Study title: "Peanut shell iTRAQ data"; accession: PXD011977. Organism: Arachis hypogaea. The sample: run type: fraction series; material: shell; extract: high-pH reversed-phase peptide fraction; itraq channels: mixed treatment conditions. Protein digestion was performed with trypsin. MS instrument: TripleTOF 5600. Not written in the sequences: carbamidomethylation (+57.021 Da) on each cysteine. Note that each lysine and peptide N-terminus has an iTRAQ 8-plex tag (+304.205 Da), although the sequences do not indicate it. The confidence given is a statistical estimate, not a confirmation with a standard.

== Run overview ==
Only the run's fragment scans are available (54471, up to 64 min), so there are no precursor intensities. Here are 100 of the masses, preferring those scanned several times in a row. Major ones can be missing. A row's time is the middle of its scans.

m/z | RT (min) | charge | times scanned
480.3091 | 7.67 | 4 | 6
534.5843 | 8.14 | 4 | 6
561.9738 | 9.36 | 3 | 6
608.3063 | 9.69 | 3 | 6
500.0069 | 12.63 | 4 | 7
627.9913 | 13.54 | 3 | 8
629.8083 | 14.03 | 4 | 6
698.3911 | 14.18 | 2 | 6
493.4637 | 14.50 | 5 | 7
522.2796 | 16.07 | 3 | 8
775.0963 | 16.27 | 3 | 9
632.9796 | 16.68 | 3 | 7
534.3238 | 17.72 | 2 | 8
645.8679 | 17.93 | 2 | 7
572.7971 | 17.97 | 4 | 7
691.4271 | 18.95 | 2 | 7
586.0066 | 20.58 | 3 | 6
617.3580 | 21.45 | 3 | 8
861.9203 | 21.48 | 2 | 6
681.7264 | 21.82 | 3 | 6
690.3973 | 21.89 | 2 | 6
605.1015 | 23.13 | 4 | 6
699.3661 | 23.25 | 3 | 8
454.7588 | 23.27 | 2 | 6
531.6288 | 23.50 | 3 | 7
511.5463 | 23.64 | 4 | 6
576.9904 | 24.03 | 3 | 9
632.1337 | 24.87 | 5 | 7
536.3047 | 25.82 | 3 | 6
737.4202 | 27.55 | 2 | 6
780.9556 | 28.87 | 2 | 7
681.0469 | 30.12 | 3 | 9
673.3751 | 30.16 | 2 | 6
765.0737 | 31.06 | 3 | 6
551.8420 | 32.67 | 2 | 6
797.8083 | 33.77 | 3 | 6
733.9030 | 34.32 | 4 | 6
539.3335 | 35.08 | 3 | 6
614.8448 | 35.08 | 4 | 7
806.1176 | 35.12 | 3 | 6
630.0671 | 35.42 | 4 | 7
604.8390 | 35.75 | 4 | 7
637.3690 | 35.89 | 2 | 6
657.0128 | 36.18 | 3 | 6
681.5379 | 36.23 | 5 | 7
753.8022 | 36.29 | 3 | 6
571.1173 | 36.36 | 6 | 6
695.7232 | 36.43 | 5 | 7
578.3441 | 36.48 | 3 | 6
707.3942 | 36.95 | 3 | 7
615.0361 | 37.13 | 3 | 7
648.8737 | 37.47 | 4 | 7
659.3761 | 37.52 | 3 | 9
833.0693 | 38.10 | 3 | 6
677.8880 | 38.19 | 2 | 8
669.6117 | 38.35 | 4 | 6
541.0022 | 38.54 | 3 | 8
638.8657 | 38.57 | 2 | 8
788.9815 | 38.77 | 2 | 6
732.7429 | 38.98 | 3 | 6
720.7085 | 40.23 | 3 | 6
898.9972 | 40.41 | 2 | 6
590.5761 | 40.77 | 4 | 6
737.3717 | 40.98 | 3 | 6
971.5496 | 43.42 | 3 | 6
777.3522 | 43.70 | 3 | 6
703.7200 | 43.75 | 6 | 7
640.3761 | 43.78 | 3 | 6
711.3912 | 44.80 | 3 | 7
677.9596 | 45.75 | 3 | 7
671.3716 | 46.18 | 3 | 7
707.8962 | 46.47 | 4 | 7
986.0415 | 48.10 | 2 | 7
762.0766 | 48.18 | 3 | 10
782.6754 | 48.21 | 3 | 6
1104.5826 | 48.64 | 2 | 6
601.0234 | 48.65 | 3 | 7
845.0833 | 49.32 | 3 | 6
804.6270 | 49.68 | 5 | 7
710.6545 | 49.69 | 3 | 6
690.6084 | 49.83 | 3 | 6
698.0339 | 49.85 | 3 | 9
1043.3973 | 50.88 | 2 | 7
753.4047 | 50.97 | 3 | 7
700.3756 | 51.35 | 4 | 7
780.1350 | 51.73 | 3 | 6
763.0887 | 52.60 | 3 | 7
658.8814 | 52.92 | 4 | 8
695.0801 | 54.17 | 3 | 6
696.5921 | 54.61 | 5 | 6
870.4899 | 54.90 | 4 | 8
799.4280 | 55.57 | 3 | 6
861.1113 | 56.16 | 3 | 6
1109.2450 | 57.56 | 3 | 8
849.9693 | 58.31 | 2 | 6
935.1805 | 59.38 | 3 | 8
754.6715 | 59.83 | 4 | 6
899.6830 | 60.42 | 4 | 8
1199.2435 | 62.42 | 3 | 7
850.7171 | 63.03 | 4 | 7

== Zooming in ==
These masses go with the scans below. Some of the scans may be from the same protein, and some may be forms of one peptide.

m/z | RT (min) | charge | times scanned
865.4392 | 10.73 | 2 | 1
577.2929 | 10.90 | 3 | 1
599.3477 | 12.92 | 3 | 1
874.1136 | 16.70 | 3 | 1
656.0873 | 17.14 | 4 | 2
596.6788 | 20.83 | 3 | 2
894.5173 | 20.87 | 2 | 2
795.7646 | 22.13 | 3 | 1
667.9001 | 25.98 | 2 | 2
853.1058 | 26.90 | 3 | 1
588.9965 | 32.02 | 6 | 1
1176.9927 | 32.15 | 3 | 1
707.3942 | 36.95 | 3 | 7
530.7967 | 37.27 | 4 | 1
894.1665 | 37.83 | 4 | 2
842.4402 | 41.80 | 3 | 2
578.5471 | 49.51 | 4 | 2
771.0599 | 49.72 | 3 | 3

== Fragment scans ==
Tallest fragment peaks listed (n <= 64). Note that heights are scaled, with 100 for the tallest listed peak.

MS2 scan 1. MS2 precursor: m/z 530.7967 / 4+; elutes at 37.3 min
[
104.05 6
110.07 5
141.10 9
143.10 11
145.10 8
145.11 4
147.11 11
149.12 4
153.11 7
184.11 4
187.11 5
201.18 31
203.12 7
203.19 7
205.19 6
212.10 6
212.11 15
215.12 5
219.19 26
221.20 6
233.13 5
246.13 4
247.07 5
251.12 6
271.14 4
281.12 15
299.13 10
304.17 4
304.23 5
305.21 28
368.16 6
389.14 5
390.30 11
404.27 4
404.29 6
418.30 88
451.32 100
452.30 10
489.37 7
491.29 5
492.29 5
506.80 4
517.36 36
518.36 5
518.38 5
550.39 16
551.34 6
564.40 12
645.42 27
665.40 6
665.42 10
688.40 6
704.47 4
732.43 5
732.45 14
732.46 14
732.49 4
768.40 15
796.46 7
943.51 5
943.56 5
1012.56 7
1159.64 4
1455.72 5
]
Annotation: 451.32 y1 +K, 550.39 y2 +V, 665.42 y3 +D, 796.46 y4 +M, 943.51 y5 +F, 418.30 b1 +L, 517.36 b2 +V, 645.42 b3 +Q, 732.46 b4 +S, 943.56 b6 +PN, 1012.56 b7-H2O, 1159.64 b8-H2O, 390.30 a1, 489.37 a2, 281.12 int(SPN-H2O), 299.13 int(SPN), 104.05 immonium M, 305.21 intact tag
Possible sequences:
- LVQSPNSFFMDVK 99%
Protein: 40S ribosomal protein S27 (Ahy_A08g039444, A0A445BWT3)

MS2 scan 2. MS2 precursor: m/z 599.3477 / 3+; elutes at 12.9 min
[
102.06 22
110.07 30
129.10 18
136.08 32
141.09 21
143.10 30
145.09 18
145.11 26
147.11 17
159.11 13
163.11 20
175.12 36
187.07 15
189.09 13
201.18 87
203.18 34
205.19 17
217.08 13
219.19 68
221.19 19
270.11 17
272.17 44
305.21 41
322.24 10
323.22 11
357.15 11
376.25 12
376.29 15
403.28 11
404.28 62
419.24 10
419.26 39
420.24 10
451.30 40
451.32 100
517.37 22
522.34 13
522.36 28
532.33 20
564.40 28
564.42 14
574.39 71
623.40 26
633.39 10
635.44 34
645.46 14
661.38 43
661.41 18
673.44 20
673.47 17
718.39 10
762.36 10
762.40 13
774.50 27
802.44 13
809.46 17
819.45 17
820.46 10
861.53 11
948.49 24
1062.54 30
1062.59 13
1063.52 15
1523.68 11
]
Annotation: 451.32 y1 +K, 564.40 y2 +I, 635.44 y3 +A, 419.26 b1 +N, 532.33 b2 +L, 661.38 b3 +E, 819.45 b5 +TG, 948.49 b6 +E, 1062.54 b7 +N, 802.44 b5-NH3, 633.39 a3, 305.21 intact tag
Possible sequences:
- NLETGENVAIK 95%
Protein: non-specific serine/threonine protein kinase (Ahy_B03g061868, A0A444ZSJ6)

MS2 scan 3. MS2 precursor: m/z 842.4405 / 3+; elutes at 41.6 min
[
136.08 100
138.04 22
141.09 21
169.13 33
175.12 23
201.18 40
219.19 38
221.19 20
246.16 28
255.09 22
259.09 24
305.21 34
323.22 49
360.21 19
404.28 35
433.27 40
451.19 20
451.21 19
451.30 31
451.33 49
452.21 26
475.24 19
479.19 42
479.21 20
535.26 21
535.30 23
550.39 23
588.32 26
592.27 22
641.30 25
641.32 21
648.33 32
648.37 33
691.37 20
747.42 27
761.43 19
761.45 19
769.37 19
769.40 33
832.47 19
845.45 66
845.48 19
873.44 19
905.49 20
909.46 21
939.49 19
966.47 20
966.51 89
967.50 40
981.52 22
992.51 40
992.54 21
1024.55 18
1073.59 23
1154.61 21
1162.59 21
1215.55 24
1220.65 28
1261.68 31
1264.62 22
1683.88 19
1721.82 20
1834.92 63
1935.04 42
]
Annotation: 175.12 y1 +R, 246.16 y2 +A, 588.32 y5 +LDN, 845.45 y8 +GSL, 992.51 y9 +F, 1264.62 y12 +GSQ, 967.50 y19^2+, 404.28 b1 +V, 909.46 b6, 966.47 b7 +G, 1162.59 b9 +PV, 1261.68 b10 +V, 305.21 intact tag
Possible sequences:
- VMGDTTGPVVGSQFGSLLDNAR 99%
Protein: Clp R domain-containing protein (Ahy_A10g048330, A0A445B4V8)

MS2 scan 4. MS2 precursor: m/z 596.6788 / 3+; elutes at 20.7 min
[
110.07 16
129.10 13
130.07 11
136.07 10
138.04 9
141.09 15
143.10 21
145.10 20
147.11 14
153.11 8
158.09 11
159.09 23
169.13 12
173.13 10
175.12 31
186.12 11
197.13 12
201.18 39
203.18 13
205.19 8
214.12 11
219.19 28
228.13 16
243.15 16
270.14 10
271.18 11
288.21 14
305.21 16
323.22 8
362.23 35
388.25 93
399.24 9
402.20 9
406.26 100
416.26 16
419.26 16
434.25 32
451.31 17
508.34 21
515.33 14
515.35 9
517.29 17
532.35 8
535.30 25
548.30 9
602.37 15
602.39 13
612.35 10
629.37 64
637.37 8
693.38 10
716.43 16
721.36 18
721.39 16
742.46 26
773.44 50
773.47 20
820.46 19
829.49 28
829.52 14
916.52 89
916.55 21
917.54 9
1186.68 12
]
Annotation: 175.12 y1 +R, 288.21 y2 +L, 416.26 y3 +Q, 515.33 y4 +V, 629.37 y5 +N, 742.46 y6 +L, 829.49 y7 +S, 916.52 y8 +S, 406.26 b1 +T, 716.43 b5, 773.44 b6 +G, 158.09 y1-NH3, 271.18 y2-NH3, 399.24 y3-NH3, 612.35 y5-NH3, 214.12 int(VGG), 402.20 int(SSLN), 305.21 intact tag
Possible sequences:
- TPVGGGVSSLNVQLR 99%
Protein: Isopropylmalate dehydrogenase-like domain-containing protein (Ahy_B07g088947, A0A444YFZ8)

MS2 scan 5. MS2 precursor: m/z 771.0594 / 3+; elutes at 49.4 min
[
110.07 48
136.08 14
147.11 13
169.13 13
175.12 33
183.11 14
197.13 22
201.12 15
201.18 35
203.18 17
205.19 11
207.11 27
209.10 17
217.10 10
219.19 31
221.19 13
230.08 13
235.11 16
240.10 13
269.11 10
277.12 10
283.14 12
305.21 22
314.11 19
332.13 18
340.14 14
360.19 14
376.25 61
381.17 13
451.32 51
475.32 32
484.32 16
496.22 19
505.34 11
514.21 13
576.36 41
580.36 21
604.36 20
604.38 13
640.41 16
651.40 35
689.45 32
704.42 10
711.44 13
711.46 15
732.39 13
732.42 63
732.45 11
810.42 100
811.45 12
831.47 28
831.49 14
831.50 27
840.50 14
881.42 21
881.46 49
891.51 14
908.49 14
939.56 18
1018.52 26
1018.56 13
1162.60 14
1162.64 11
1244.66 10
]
Annotation: 175.12 y1 +R, 810.42 y6, 881.46 y7 +A, 1018.52 y8 +H, 376.25 b1 +A, 475.32 b2 +V, 604.36 b3 +E, 732.42 b4 +Q, 831.49 b5 +V, 1162.60 b8 +MEA, 576.36 a3, 704.42 a4, 332.13 int(MEA), 340.14 int(AMH), 360.19 int(PVY), 110.07 immonium H, 136.08 immonium Y, 305.21 intact tag
Possible sequences:
- AVEQVMEAMHAPVYFER 99%
Protein: Isopropylmalate dehydrogenase-like domain-containing protein (Ahy_B07g088947, A0A444YFZ8)

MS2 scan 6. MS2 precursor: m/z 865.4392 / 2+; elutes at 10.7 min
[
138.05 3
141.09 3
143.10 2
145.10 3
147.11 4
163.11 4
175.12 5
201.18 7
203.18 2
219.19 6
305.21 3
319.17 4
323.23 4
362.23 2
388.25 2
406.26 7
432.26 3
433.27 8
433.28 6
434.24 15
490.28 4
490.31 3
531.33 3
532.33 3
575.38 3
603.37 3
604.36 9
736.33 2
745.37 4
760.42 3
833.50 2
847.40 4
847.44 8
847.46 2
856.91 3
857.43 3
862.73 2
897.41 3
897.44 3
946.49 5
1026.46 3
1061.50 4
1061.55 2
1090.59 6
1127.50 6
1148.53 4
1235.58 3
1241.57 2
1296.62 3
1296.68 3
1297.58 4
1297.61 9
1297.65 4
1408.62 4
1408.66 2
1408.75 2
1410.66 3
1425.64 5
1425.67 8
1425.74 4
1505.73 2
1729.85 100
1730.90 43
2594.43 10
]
Annotation: 175.12 y1 +R, 434.24 y4 +AST, 897.41 y9, 1026.46 y10 +E, 1127.50 y11 +T, 1297.61 y13 +GI, 433.27 b1 +Q, 490.28 b2 +G, 603.37 b3 +I, 1296.62 b10, 736.33 y7-NH3, 575.38 a3, 856.91 parent-NH3^2+, 1729.85 parent, 305.21 intact tag
Possible sequences:
- QGITEGSGFDASTR 99%
Protein: Purple acid phosphatase (Ahy_A08g040208, A0A445BYH7)

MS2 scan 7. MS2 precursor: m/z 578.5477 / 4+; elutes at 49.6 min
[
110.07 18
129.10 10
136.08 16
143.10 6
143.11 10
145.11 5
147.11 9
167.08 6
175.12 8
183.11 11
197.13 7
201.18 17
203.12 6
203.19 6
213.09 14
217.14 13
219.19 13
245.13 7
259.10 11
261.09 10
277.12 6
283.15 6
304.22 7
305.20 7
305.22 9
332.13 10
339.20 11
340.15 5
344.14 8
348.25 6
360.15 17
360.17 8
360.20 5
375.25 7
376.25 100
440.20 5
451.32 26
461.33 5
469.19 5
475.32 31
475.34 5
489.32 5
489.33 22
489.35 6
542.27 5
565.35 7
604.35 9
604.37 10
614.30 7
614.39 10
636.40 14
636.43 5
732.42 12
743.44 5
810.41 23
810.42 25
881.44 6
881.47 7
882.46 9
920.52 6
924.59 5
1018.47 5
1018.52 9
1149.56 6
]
The same neutral mass as scan 5, in a different charge state and at about the same time. Shared peaks include that scan's b1, b2, b3, b4, y1, y6, y7 and y8.
Annotation: 175.12 y1 +R, 614.30 y4 +YFE, 810.41 y6 +PV, 881.44 y7 +A, 1018.52 y8 +H, 1149.56 y9 +M, 376.25 b1 +A, 475.32 b2 +V, 604.35 b3 +E, 732.42 b4 +Q, 348.25 a1, 332.13 int(MEA), 469.19 int(EAMH), 110.07 immonium H, 136.08 immonium Y
Possible sequences:
- AVEQVMEAMHAPVYFER 99%
Protein: Isopropylmalate dehydrogenase-like domain-containing protein (Ahy_B07g088947, A0A444YFZ8)

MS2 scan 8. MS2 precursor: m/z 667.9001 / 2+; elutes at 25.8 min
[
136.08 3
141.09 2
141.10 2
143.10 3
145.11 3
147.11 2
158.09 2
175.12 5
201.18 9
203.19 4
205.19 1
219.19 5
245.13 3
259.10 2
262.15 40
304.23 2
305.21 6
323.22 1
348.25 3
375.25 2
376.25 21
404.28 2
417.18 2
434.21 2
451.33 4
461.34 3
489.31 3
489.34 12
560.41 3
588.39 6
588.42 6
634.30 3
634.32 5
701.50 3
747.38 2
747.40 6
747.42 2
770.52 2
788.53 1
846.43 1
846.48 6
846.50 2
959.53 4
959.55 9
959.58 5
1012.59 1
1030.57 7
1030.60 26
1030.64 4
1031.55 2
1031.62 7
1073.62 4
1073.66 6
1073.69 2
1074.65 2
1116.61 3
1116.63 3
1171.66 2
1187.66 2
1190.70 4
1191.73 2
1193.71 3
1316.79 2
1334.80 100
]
Annotation: 175.12 y1 +R, 262.15 y2 +S, 434.21 y4 +GD, 634.32 y6 +SL, 747.40 y7 +L, 846.48 y8 +V, 959.55 y9 +L, 376.25 b1 +A, 489.34 b2 +L, 588.39 b3 +V, 701.50 b4 +L, 788.53 b5 +S, 1073.66 b8 +LGD, 158.09 y1-NH3, 245.13 y2-NH3, 417.18 y4-NH3, 770.52 b5-H2O, 348.25 a1, 461.34 a2, 560.41 a3
Possible sequences:
- ALVLSLGDSR 99%
Protein: Exosome complex component CSL4 C-terminal domain-containing protein (Ahy_A09g043936, A0A445BJA9)

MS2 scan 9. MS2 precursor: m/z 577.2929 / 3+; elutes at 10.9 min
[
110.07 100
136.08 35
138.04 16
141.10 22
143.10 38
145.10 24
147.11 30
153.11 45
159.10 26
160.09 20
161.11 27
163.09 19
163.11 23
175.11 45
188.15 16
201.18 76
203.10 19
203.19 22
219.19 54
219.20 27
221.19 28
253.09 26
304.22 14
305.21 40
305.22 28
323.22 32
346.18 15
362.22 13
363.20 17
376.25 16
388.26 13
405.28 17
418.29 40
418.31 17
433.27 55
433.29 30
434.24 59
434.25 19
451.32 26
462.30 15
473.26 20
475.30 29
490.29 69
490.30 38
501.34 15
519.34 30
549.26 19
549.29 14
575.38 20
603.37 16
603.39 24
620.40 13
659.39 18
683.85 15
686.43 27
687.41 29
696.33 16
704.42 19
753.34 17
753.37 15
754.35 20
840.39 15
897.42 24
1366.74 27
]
Same neutral mass as scan 6, at another charge and at about the same time. Shared peaks include that scan's b1, b2, b3, y1, y4 and y9.
Annotation: 175.11 y1 +R, 363.20 y3 +ST, 434.24 y4 +A, 549.26 y5 +D, 696.33 y6 +F, 753.34 y7 +G, 840.39 y8 +S, 897.42 y9 +G, 433.27 b1 +Q, 490.29 b2 +G, 603.37 b3 +I, 704.42 b4 +T, 346.18 y3-NH3, 473.26 b2-NH3, 686.43 b4-H2O, 405.28 a1, 462.30 a2, 575.38 a3
Possible sequences:
- QGITEGSGFDASTR 99%
Protein: Purple acid phosphatase (Ahy_A08g040208, A0A445BYH7)

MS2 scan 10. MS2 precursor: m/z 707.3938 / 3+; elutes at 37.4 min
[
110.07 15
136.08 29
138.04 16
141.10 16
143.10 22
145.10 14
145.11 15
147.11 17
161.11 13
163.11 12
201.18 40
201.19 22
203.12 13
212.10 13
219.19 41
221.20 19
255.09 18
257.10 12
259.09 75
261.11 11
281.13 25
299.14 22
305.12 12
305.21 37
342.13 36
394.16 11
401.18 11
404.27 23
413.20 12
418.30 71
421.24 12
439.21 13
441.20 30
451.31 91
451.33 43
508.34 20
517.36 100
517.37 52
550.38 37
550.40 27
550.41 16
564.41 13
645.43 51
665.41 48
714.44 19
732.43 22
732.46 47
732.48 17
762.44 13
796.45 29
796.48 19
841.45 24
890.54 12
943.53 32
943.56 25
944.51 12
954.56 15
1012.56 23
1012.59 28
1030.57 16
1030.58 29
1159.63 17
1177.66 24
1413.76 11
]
Same neutral mass as scan 1, in a different charge state and at about the same time. Shared peaks include scan 1's b3, b4, b6, y1, y2, y3, y4 and y5.
Annotation: 451.31 y1 +K, 550.40 y2 +V, 665.41 y3 +D, 796.45 y4 +M, 943.53 y5 +F, 418.30 b1 +L, 517.36 b2 +V, 645.43 b3 +Q, 732.46 b4 +S, 943.56 b6 +PN, 1030.58 b7 +S, 1177.66 b8 +F, 714.44 b4-H2O, 1012.56 b7-H2O, 1159.63 b8-H2O, 305.21 intact tag
Possible sequences:
- LVQSPNSFFMDVK 99%
Protein: 40S ribosomal protein S27 (Ahy_A08g039444, A0A445BWT3)

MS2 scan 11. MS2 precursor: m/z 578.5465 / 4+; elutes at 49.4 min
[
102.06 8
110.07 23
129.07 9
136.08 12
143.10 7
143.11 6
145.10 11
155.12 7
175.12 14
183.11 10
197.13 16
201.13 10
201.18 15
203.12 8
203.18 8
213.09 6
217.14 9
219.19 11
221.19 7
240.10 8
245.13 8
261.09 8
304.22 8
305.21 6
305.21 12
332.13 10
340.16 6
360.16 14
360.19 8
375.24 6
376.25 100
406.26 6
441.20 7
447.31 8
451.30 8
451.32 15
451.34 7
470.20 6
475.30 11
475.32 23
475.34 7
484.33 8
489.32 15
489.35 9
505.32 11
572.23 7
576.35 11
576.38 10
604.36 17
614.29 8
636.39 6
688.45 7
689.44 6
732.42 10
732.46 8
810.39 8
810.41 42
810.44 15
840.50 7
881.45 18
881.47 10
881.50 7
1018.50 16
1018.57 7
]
Same neutral mass as scan 5, at another charge and at about the same time. Shared peaks include scan 5's b1, b2, b3, b4, y1, y6, y7 and y8.
Annotation: 175.12 y1 +R, 614.29 y4 +YFE, 810.41 y6 +PV, 881.45 y7 +A, 1018.50 y8 +H, 376.25 b1 +A, 475.32 b2 +V, 604.36 b3 +E, 732.42 b4 +Q, 332.13 int(MEA), 360.16 int(VME), 110.07 immonium H, 136.08 immonium Y, 305.21 intact tag
Possible sequences:
- AVEQVMEAMHAPVYFER 99%
Protein: Isopropylmalate dehydrogenase-like domain-containing protein (Ahy_B07g088947, A0A444YFZ8)

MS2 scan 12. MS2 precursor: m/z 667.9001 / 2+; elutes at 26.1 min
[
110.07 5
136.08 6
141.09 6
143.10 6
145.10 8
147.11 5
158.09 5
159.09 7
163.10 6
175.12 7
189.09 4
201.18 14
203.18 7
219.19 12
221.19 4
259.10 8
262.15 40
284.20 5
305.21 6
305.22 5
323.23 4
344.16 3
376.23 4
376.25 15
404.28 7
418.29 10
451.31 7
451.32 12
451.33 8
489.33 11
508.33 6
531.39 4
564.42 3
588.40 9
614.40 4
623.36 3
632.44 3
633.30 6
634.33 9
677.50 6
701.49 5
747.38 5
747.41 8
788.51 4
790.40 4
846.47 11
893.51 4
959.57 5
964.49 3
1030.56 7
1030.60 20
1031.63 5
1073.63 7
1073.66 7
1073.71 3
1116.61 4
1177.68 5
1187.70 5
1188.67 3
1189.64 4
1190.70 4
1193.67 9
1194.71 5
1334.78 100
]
The same precursor as scan 8 and at about the same time. The peaks in common include scan 8's b5, b8, y1, y2, y6, y7, y8 and y9.
Annotation: 175.12 y1 +R, 262.15 y2 +S, 634.33 y6, 747.41 y7 +L, 846.47 y8 +V, 959.57 y9 +L, 376.25 b1 +A, 489.33 b2 +L, 588.40 b3 +V, 701.49 b4 +L, 788.51 b5 +S, 1073.66 b8 +LGD, 158.09 y1-NH3
Possible sequences:
- ALVLSLGDSR 99%
Protein: Exosome complex component CSL4 C-terminal domain-containing protein (Ahy_A09g043936, A0A445BJA9)

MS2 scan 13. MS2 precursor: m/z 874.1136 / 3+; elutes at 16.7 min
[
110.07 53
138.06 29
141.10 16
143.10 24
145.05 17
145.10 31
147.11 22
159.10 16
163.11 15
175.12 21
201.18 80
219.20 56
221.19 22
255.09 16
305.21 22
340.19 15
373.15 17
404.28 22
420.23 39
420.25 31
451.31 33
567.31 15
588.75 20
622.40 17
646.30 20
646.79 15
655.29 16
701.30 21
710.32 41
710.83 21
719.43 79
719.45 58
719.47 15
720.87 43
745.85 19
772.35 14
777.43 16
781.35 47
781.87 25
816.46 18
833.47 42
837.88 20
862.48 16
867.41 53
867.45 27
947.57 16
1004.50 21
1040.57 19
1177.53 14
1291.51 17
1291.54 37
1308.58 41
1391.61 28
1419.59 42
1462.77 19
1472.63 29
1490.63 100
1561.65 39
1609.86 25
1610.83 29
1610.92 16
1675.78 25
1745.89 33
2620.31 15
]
Annotation: 451.31 y1 +K, 719.43 y4 +PGN, 833.47 y5 +N, 420.23 b1 +D, 567.31 b2 +F, 867.41 b6, 588.75 b9^2+ +HGD, 1291.54 b10 +D, 1419.59 b11 +Q, 710.32 b11^2+, 1490.63 b12 +A, 1561.65 b13 +A, 781.35 b13^2+, 837.88 b14^2+ +L, 816.46 y5-NH3, 701.30 b11-H2O^2+, 1472.63 b12-H2O, 772.35 b13-H2O^2+, 1391.61 a11, 2620.31 parent, 110.07 immonium H
Possible sequences:
- DFGGADHGDDQAALLNPGNK 99%
Protein: Purple acid phosphatase (Ahy_A08g040208, A0A445BYH7)

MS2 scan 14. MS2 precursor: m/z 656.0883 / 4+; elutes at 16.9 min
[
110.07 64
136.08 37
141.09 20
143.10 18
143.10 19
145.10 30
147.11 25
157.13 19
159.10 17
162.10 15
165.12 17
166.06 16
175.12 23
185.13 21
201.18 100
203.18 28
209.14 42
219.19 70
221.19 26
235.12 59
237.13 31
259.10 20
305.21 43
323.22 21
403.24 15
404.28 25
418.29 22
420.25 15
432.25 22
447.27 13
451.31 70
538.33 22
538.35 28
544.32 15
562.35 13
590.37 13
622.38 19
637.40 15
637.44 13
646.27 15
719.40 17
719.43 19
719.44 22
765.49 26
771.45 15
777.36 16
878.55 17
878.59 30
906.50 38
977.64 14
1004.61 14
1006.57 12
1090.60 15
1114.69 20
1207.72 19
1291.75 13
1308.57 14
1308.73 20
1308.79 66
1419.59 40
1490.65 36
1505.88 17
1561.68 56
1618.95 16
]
Annotation: 451.31 y1 +K, 622.38 y3 +GN, 719.43 y4 +P, 646.27 b10^2+, 1419.59 b11 +Q, 1490.65 b12 +A, 1561.68 b13 +A, 110.07 immonium H
Possible sequences:
- DFGGADHGDDQAALLNPGNK as its M+1 isotope 55%
- something else 45%
Protein: Purple acid phosphatase (Ahy_A08g040208, A0A445BYH7), if the peptide is right

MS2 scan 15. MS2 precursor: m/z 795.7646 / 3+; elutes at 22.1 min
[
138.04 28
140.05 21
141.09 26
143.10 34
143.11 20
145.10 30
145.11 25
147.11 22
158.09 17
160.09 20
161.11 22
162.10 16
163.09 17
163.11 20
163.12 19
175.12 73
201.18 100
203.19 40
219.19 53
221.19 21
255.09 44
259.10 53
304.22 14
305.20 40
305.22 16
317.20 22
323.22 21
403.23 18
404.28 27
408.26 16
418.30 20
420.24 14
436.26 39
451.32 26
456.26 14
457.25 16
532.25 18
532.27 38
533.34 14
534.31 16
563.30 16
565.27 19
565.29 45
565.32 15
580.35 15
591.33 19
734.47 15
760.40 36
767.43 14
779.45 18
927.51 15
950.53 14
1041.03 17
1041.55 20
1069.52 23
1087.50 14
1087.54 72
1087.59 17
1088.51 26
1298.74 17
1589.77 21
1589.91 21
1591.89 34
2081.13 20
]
Annotation: 175.12 y1 +R, 403.23 y3 +ID, 532.27 y4 +E, 1087.54 y9, 436.26 b1 +M, 565.29 b2 +E, 1298.74 b6, 927.51 b11^2+, 158.09 y1-NH3, 1069.52 y9-H2O, 408.26 a1, 734.47 int(ITSK)
Possible sequences:
- MEITSKPTELDEIDR 90%
Protein: Clp R domain-containing protein (Ahy_A10g048330, A0A445B4V8)

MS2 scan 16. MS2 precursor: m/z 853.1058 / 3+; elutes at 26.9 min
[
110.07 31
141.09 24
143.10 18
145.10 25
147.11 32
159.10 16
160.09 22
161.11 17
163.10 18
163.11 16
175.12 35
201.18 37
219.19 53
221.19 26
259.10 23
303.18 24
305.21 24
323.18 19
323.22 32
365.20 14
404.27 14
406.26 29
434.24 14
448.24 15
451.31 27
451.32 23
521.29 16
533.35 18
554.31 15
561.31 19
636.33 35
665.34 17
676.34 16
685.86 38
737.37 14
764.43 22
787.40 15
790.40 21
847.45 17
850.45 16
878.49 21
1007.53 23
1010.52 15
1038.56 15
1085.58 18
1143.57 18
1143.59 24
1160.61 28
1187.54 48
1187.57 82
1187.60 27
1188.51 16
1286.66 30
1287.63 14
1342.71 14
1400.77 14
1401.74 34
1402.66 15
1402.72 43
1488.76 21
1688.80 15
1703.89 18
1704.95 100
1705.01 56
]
Annotation: 175.12 y1 +R, 448.24 y3 +CL, 561.31 y4 +I, 676.34 y5 +D, 1187.57 y9, 406.26 b1 +T, 764.43 b4 +VCV, 1143.59 b7 +NQH, 636.33 b8^2+ +Q, 685.86 b9^2+ +V, 110.07 immonium H, 305.21 intact tag
Possible sequences:
- TVCVNQHQVPNWNDICLR 90%
Protein: Thionin-like protein (Ahy_A08g040635, A0A444XYW6)

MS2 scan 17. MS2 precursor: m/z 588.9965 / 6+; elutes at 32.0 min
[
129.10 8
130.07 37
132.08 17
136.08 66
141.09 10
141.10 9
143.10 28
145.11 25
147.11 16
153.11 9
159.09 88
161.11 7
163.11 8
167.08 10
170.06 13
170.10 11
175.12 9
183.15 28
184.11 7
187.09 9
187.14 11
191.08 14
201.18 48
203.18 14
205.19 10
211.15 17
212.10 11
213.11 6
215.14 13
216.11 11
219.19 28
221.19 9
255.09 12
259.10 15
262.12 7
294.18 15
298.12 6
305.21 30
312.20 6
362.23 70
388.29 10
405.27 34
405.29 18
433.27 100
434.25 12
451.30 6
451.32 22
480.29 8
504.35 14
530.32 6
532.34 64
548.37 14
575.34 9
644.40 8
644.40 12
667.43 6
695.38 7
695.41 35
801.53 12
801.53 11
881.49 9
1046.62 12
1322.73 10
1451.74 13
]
Annotation: 451.32 y1 +K, 548.37 y2 +P, 801.53 y4 +PR, 1046.62 y6 +NM, 1322.73 y8 +EF, 362.23 b1 +G, 433.27 b2 +A, 532.34 b3 +V, 695.41 b4 +Y, 881.49 b5 +W, 405.27 a2, 504.35 a3, 183.15 int(PL-CO), 184.11 int(PN-CO), 187.14 int(LT-CO), 211.15 int(PL), 212.10 int(PN), 215.14 int(LT), 259.10 int(EE), 262.12 int(FN), 294.18 int(PLT-H2O), 312.20 int(PLT), 644.40 int(PNK), 136.08 immonium Y, 159.09 immonium W, 305.21 intact tag
Possible sequences:
- GAVYWEPNKPLTIEEFNMPRPK 99%
Protein: Enoyl reductase (ER) domain-containing protein (Ahy_A03g012282, A0A445DSZ0)

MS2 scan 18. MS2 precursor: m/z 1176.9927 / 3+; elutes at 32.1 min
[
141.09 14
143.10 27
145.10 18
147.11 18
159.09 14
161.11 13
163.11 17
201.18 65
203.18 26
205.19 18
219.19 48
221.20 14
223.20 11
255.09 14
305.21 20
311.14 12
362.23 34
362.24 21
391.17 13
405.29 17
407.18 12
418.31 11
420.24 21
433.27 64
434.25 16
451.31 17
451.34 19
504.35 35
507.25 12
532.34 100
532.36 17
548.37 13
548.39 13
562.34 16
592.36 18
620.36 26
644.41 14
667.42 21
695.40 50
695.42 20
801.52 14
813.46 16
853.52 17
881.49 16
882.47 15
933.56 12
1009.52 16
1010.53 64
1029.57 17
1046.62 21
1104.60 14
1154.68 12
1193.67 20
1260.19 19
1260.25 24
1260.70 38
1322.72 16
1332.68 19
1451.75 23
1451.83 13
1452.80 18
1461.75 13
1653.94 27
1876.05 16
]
The same neutral mass as scan 17, in a different charge state and at about the same time. Recurring here: that scan's b3, b4, b5, y1, y2, y4, y6 and y8.
Annotation: 451.31 y1 +K, 548.37 y2 +P, 801.52 y4 +PR, 1046.62 y6 +NM, 1193.67 y7 +F, 1322.72 y8 +E, 1451.75 y9 +E, 1876.05 y13, 1154.68 y14^2+ +K, 1260.19 y16^2+ +PN, 362.23 b1 +G, 433.27 b2 +A, 532.34 b3 +V, 695.40 b4 +Y, 881.49 b5 +W, 1010.53 b6 +E, 1653.94 b9 +PNK, 1029.57 y6-NH3, 504.35 a3, 159.09 immonium W, 305.21 intact tag, 1260.70 y16^2+ M+1
Possible sequences:
- GAVYWEPNKPLTIEEFNMPRPK 99%
Protein: Enoyl reductase (ER) domain-containing protein (Ahy_A03g012282, A0A445DSZ0)

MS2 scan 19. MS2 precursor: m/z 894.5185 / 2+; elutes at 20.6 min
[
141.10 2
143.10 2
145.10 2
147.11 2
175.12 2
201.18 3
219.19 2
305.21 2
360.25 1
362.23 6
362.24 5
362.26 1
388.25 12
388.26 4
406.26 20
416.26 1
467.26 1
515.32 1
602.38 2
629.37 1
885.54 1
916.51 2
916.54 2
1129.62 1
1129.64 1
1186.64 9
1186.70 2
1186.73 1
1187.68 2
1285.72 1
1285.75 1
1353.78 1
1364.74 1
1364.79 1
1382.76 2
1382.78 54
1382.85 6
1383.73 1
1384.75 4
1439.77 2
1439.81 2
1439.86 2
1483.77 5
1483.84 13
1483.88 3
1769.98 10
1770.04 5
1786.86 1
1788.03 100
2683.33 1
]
The same neutral mass as scan 4, in a different charge state and at about the same time. The peaks in common include that scan's b1, y1, y3, y5 and y8.
Annotation: 175.12 y1 +R, 416.26 y3 +QL, 629.37 y5 +NV, 916.51 y8 +SSL, 1129.64 y11 +GGV, 1186.64 y12 +G, 1285.72 y13 +V, 1382.78 y14 +P, 406.26 b1 +T, 602.38 b3 +PV, 1364.79 y14-H2O, 1788.03 parent, 467.26 int(PVGGGV), 305.21 intact tag
Possible sequences:
- TPVGGGVSSLNVQLR 99%
Protein: Isopropylmalate dehydrogenase-like domain-containing protein (Ahy_B07g088947, A0A444YFZ8)

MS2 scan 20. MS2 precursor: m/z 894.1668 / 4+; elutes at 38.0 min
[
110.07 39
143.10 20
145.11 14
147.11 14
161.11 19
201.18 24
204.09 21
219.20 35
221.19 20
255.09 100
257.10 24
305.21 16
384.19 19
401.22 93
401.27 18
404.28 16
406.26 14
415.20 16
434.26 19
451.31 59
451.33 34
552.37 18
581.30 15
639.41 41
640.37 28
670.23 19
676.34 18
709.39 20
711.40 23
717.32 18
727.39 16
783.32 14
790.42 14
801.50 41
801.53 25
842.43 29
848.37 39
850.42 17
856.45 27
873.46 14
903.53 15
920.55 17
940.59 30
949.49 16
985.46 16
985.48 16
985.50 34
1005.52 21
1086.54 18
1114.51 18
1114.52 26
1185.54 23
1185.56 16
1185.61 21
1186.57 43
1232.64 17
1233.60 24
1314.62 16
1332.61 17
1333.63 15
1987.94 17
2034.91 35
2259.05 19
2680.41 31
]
Annotation: 401.22 y3 +PER, 717.32 y6 +SND, 848.37 y7 +M, 1332.61 y13, 406.26 b1 +T, 727.39 b4 +FSS, 856.45 b5 +E, 985.48 b6 +E, 1114.52 b7 +E, 1185.56 b8 +A, 384.19 y3-NH3, 1314.62 y13-H2O, 709.39 b4-H2O, 1086.54 a7, 110.07 immonium H
Possible sequences:
- TFSSEEEAIELANDTHYGLGSAVMSNDPER 90%
Protein: aminobutyraldehyde dehydrogenase (Ahy_B05g076147, A0A444Z2N9)

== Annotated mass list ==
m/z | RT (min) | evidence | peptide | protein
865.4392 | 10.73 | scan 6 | QGITEGSGFDASTR | Purple acid phosphatase (A0A445BYH7)
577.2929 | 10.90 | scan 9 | QGITEGSGFDASTR | Purple acid phosphatase (A0A445BYH7)
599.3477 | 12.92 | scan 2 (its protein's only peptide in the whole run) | NLETGENVAIK | non-specific serine/threonine protein kinase (A0A444ZSJ6) (rests on one peptide)
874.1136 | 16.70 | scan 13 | DFGGADHGDDQAALLNPGNK | Purple acid phosphatase (A0A445BYH7)
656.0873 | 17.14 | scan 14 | DFGGADHGDDQAALLNPGNK as its M+1 isotope (uncertain) | Purple acid phosphatase (A0A445BYH7), if the peptide is right
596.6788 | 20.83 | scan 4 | TPVGGGVSSLNVQLR | Isopropylmalate dehydrogenase-like domain-containing protein (A0A444YFZ8)
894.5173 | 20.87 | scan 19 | TPVGGGVSSLNVQLR | Isopropylmalate dehydrogenase-like domain-containing protein (A0A444YFZ8)
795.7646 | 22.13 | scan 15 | MEITSKPTELDEIDR | Clp R domain-containing protein (A0A445B4V8)
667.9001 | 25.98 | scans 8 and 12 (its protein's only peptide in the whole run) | ALVLSLGDSR | Exosome complex component CSL4 C-terminal domain-containing protein (A0A445BJA9) (rests on one peptide)
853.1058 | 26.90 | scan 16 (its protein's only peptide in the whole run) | TVCVNQHQVPNWNDICLR | Thionin-like protein (A0A444XYW6) (rests on one peptide)
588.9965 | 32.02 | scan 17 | GAVYWEPNKPLTIEEFNMPRPK | Enoyl reductase (ER) domain-containing protein (A0A445DSZ0)
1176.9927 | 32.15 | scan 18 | GAVYWEPNKPLTIEEFNMPRPK | Enoyl reductase (ER) domain-containing protein (A0A445DSZ0)
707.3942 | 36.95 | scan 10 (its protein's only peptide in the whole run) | LVQSPNSFFMDVK | 40S ribosomal protein S27 (A0A445BWT3) (rests on one peptide)
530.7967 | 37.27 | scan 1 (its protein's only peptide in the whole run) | LVQSPNSFFMDVK | 40S ribosomal protein S27 (A0A445BWT3) (rests on one peptide)
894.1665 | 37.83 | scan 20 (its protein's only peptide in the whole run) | TFSSEEEAIELANDTHYGLGSAVMSNDPER | aminobutyraldehyde dehydrogenase (A0A444Z2N9) (rests on one peptide)
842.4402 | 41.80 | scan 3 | VMGDTTGPVVGSQFGSLLDNAR | Clp R domain-containing protein (A0A445B4V8)
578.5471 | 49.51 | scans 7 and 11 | AVEQVMEAMHAPVYFER | Isopropylmalate dehydrogenase-like domain-containing protein (A0A444YFZ8)
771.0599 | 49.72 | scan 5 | AVEQVMEAMHAPVYFER | Isopropylmalate dehydrogenase-like domain-containing protein (A0A444YFZ8)

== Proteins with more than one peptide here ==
- Scans 3 and 15: 2 peptides of Clp R domain-containing protein (Ahy_A10g048330, A0A445B4V8). These scans cover residues 161-182 and 490-504 of its 977 residues.
- Scans 4, 5, 7, 11 and 19: 2 peptides of Isopropylmalate dehydrogenase-like domain-containing protein (Ahy_B07g088947, A0A444YFZ8). These scans cover residues 56-72 and 103-117 of its 387 residues.
- Scans 6, 9 and 13: 2 peptides of Purple acid phosphatase (Ahy_A08g040208, A0A445BYH7). These scans cover residues 865-884 and 1095-1108 of its 1864 residues. Scan 14 may belong here too.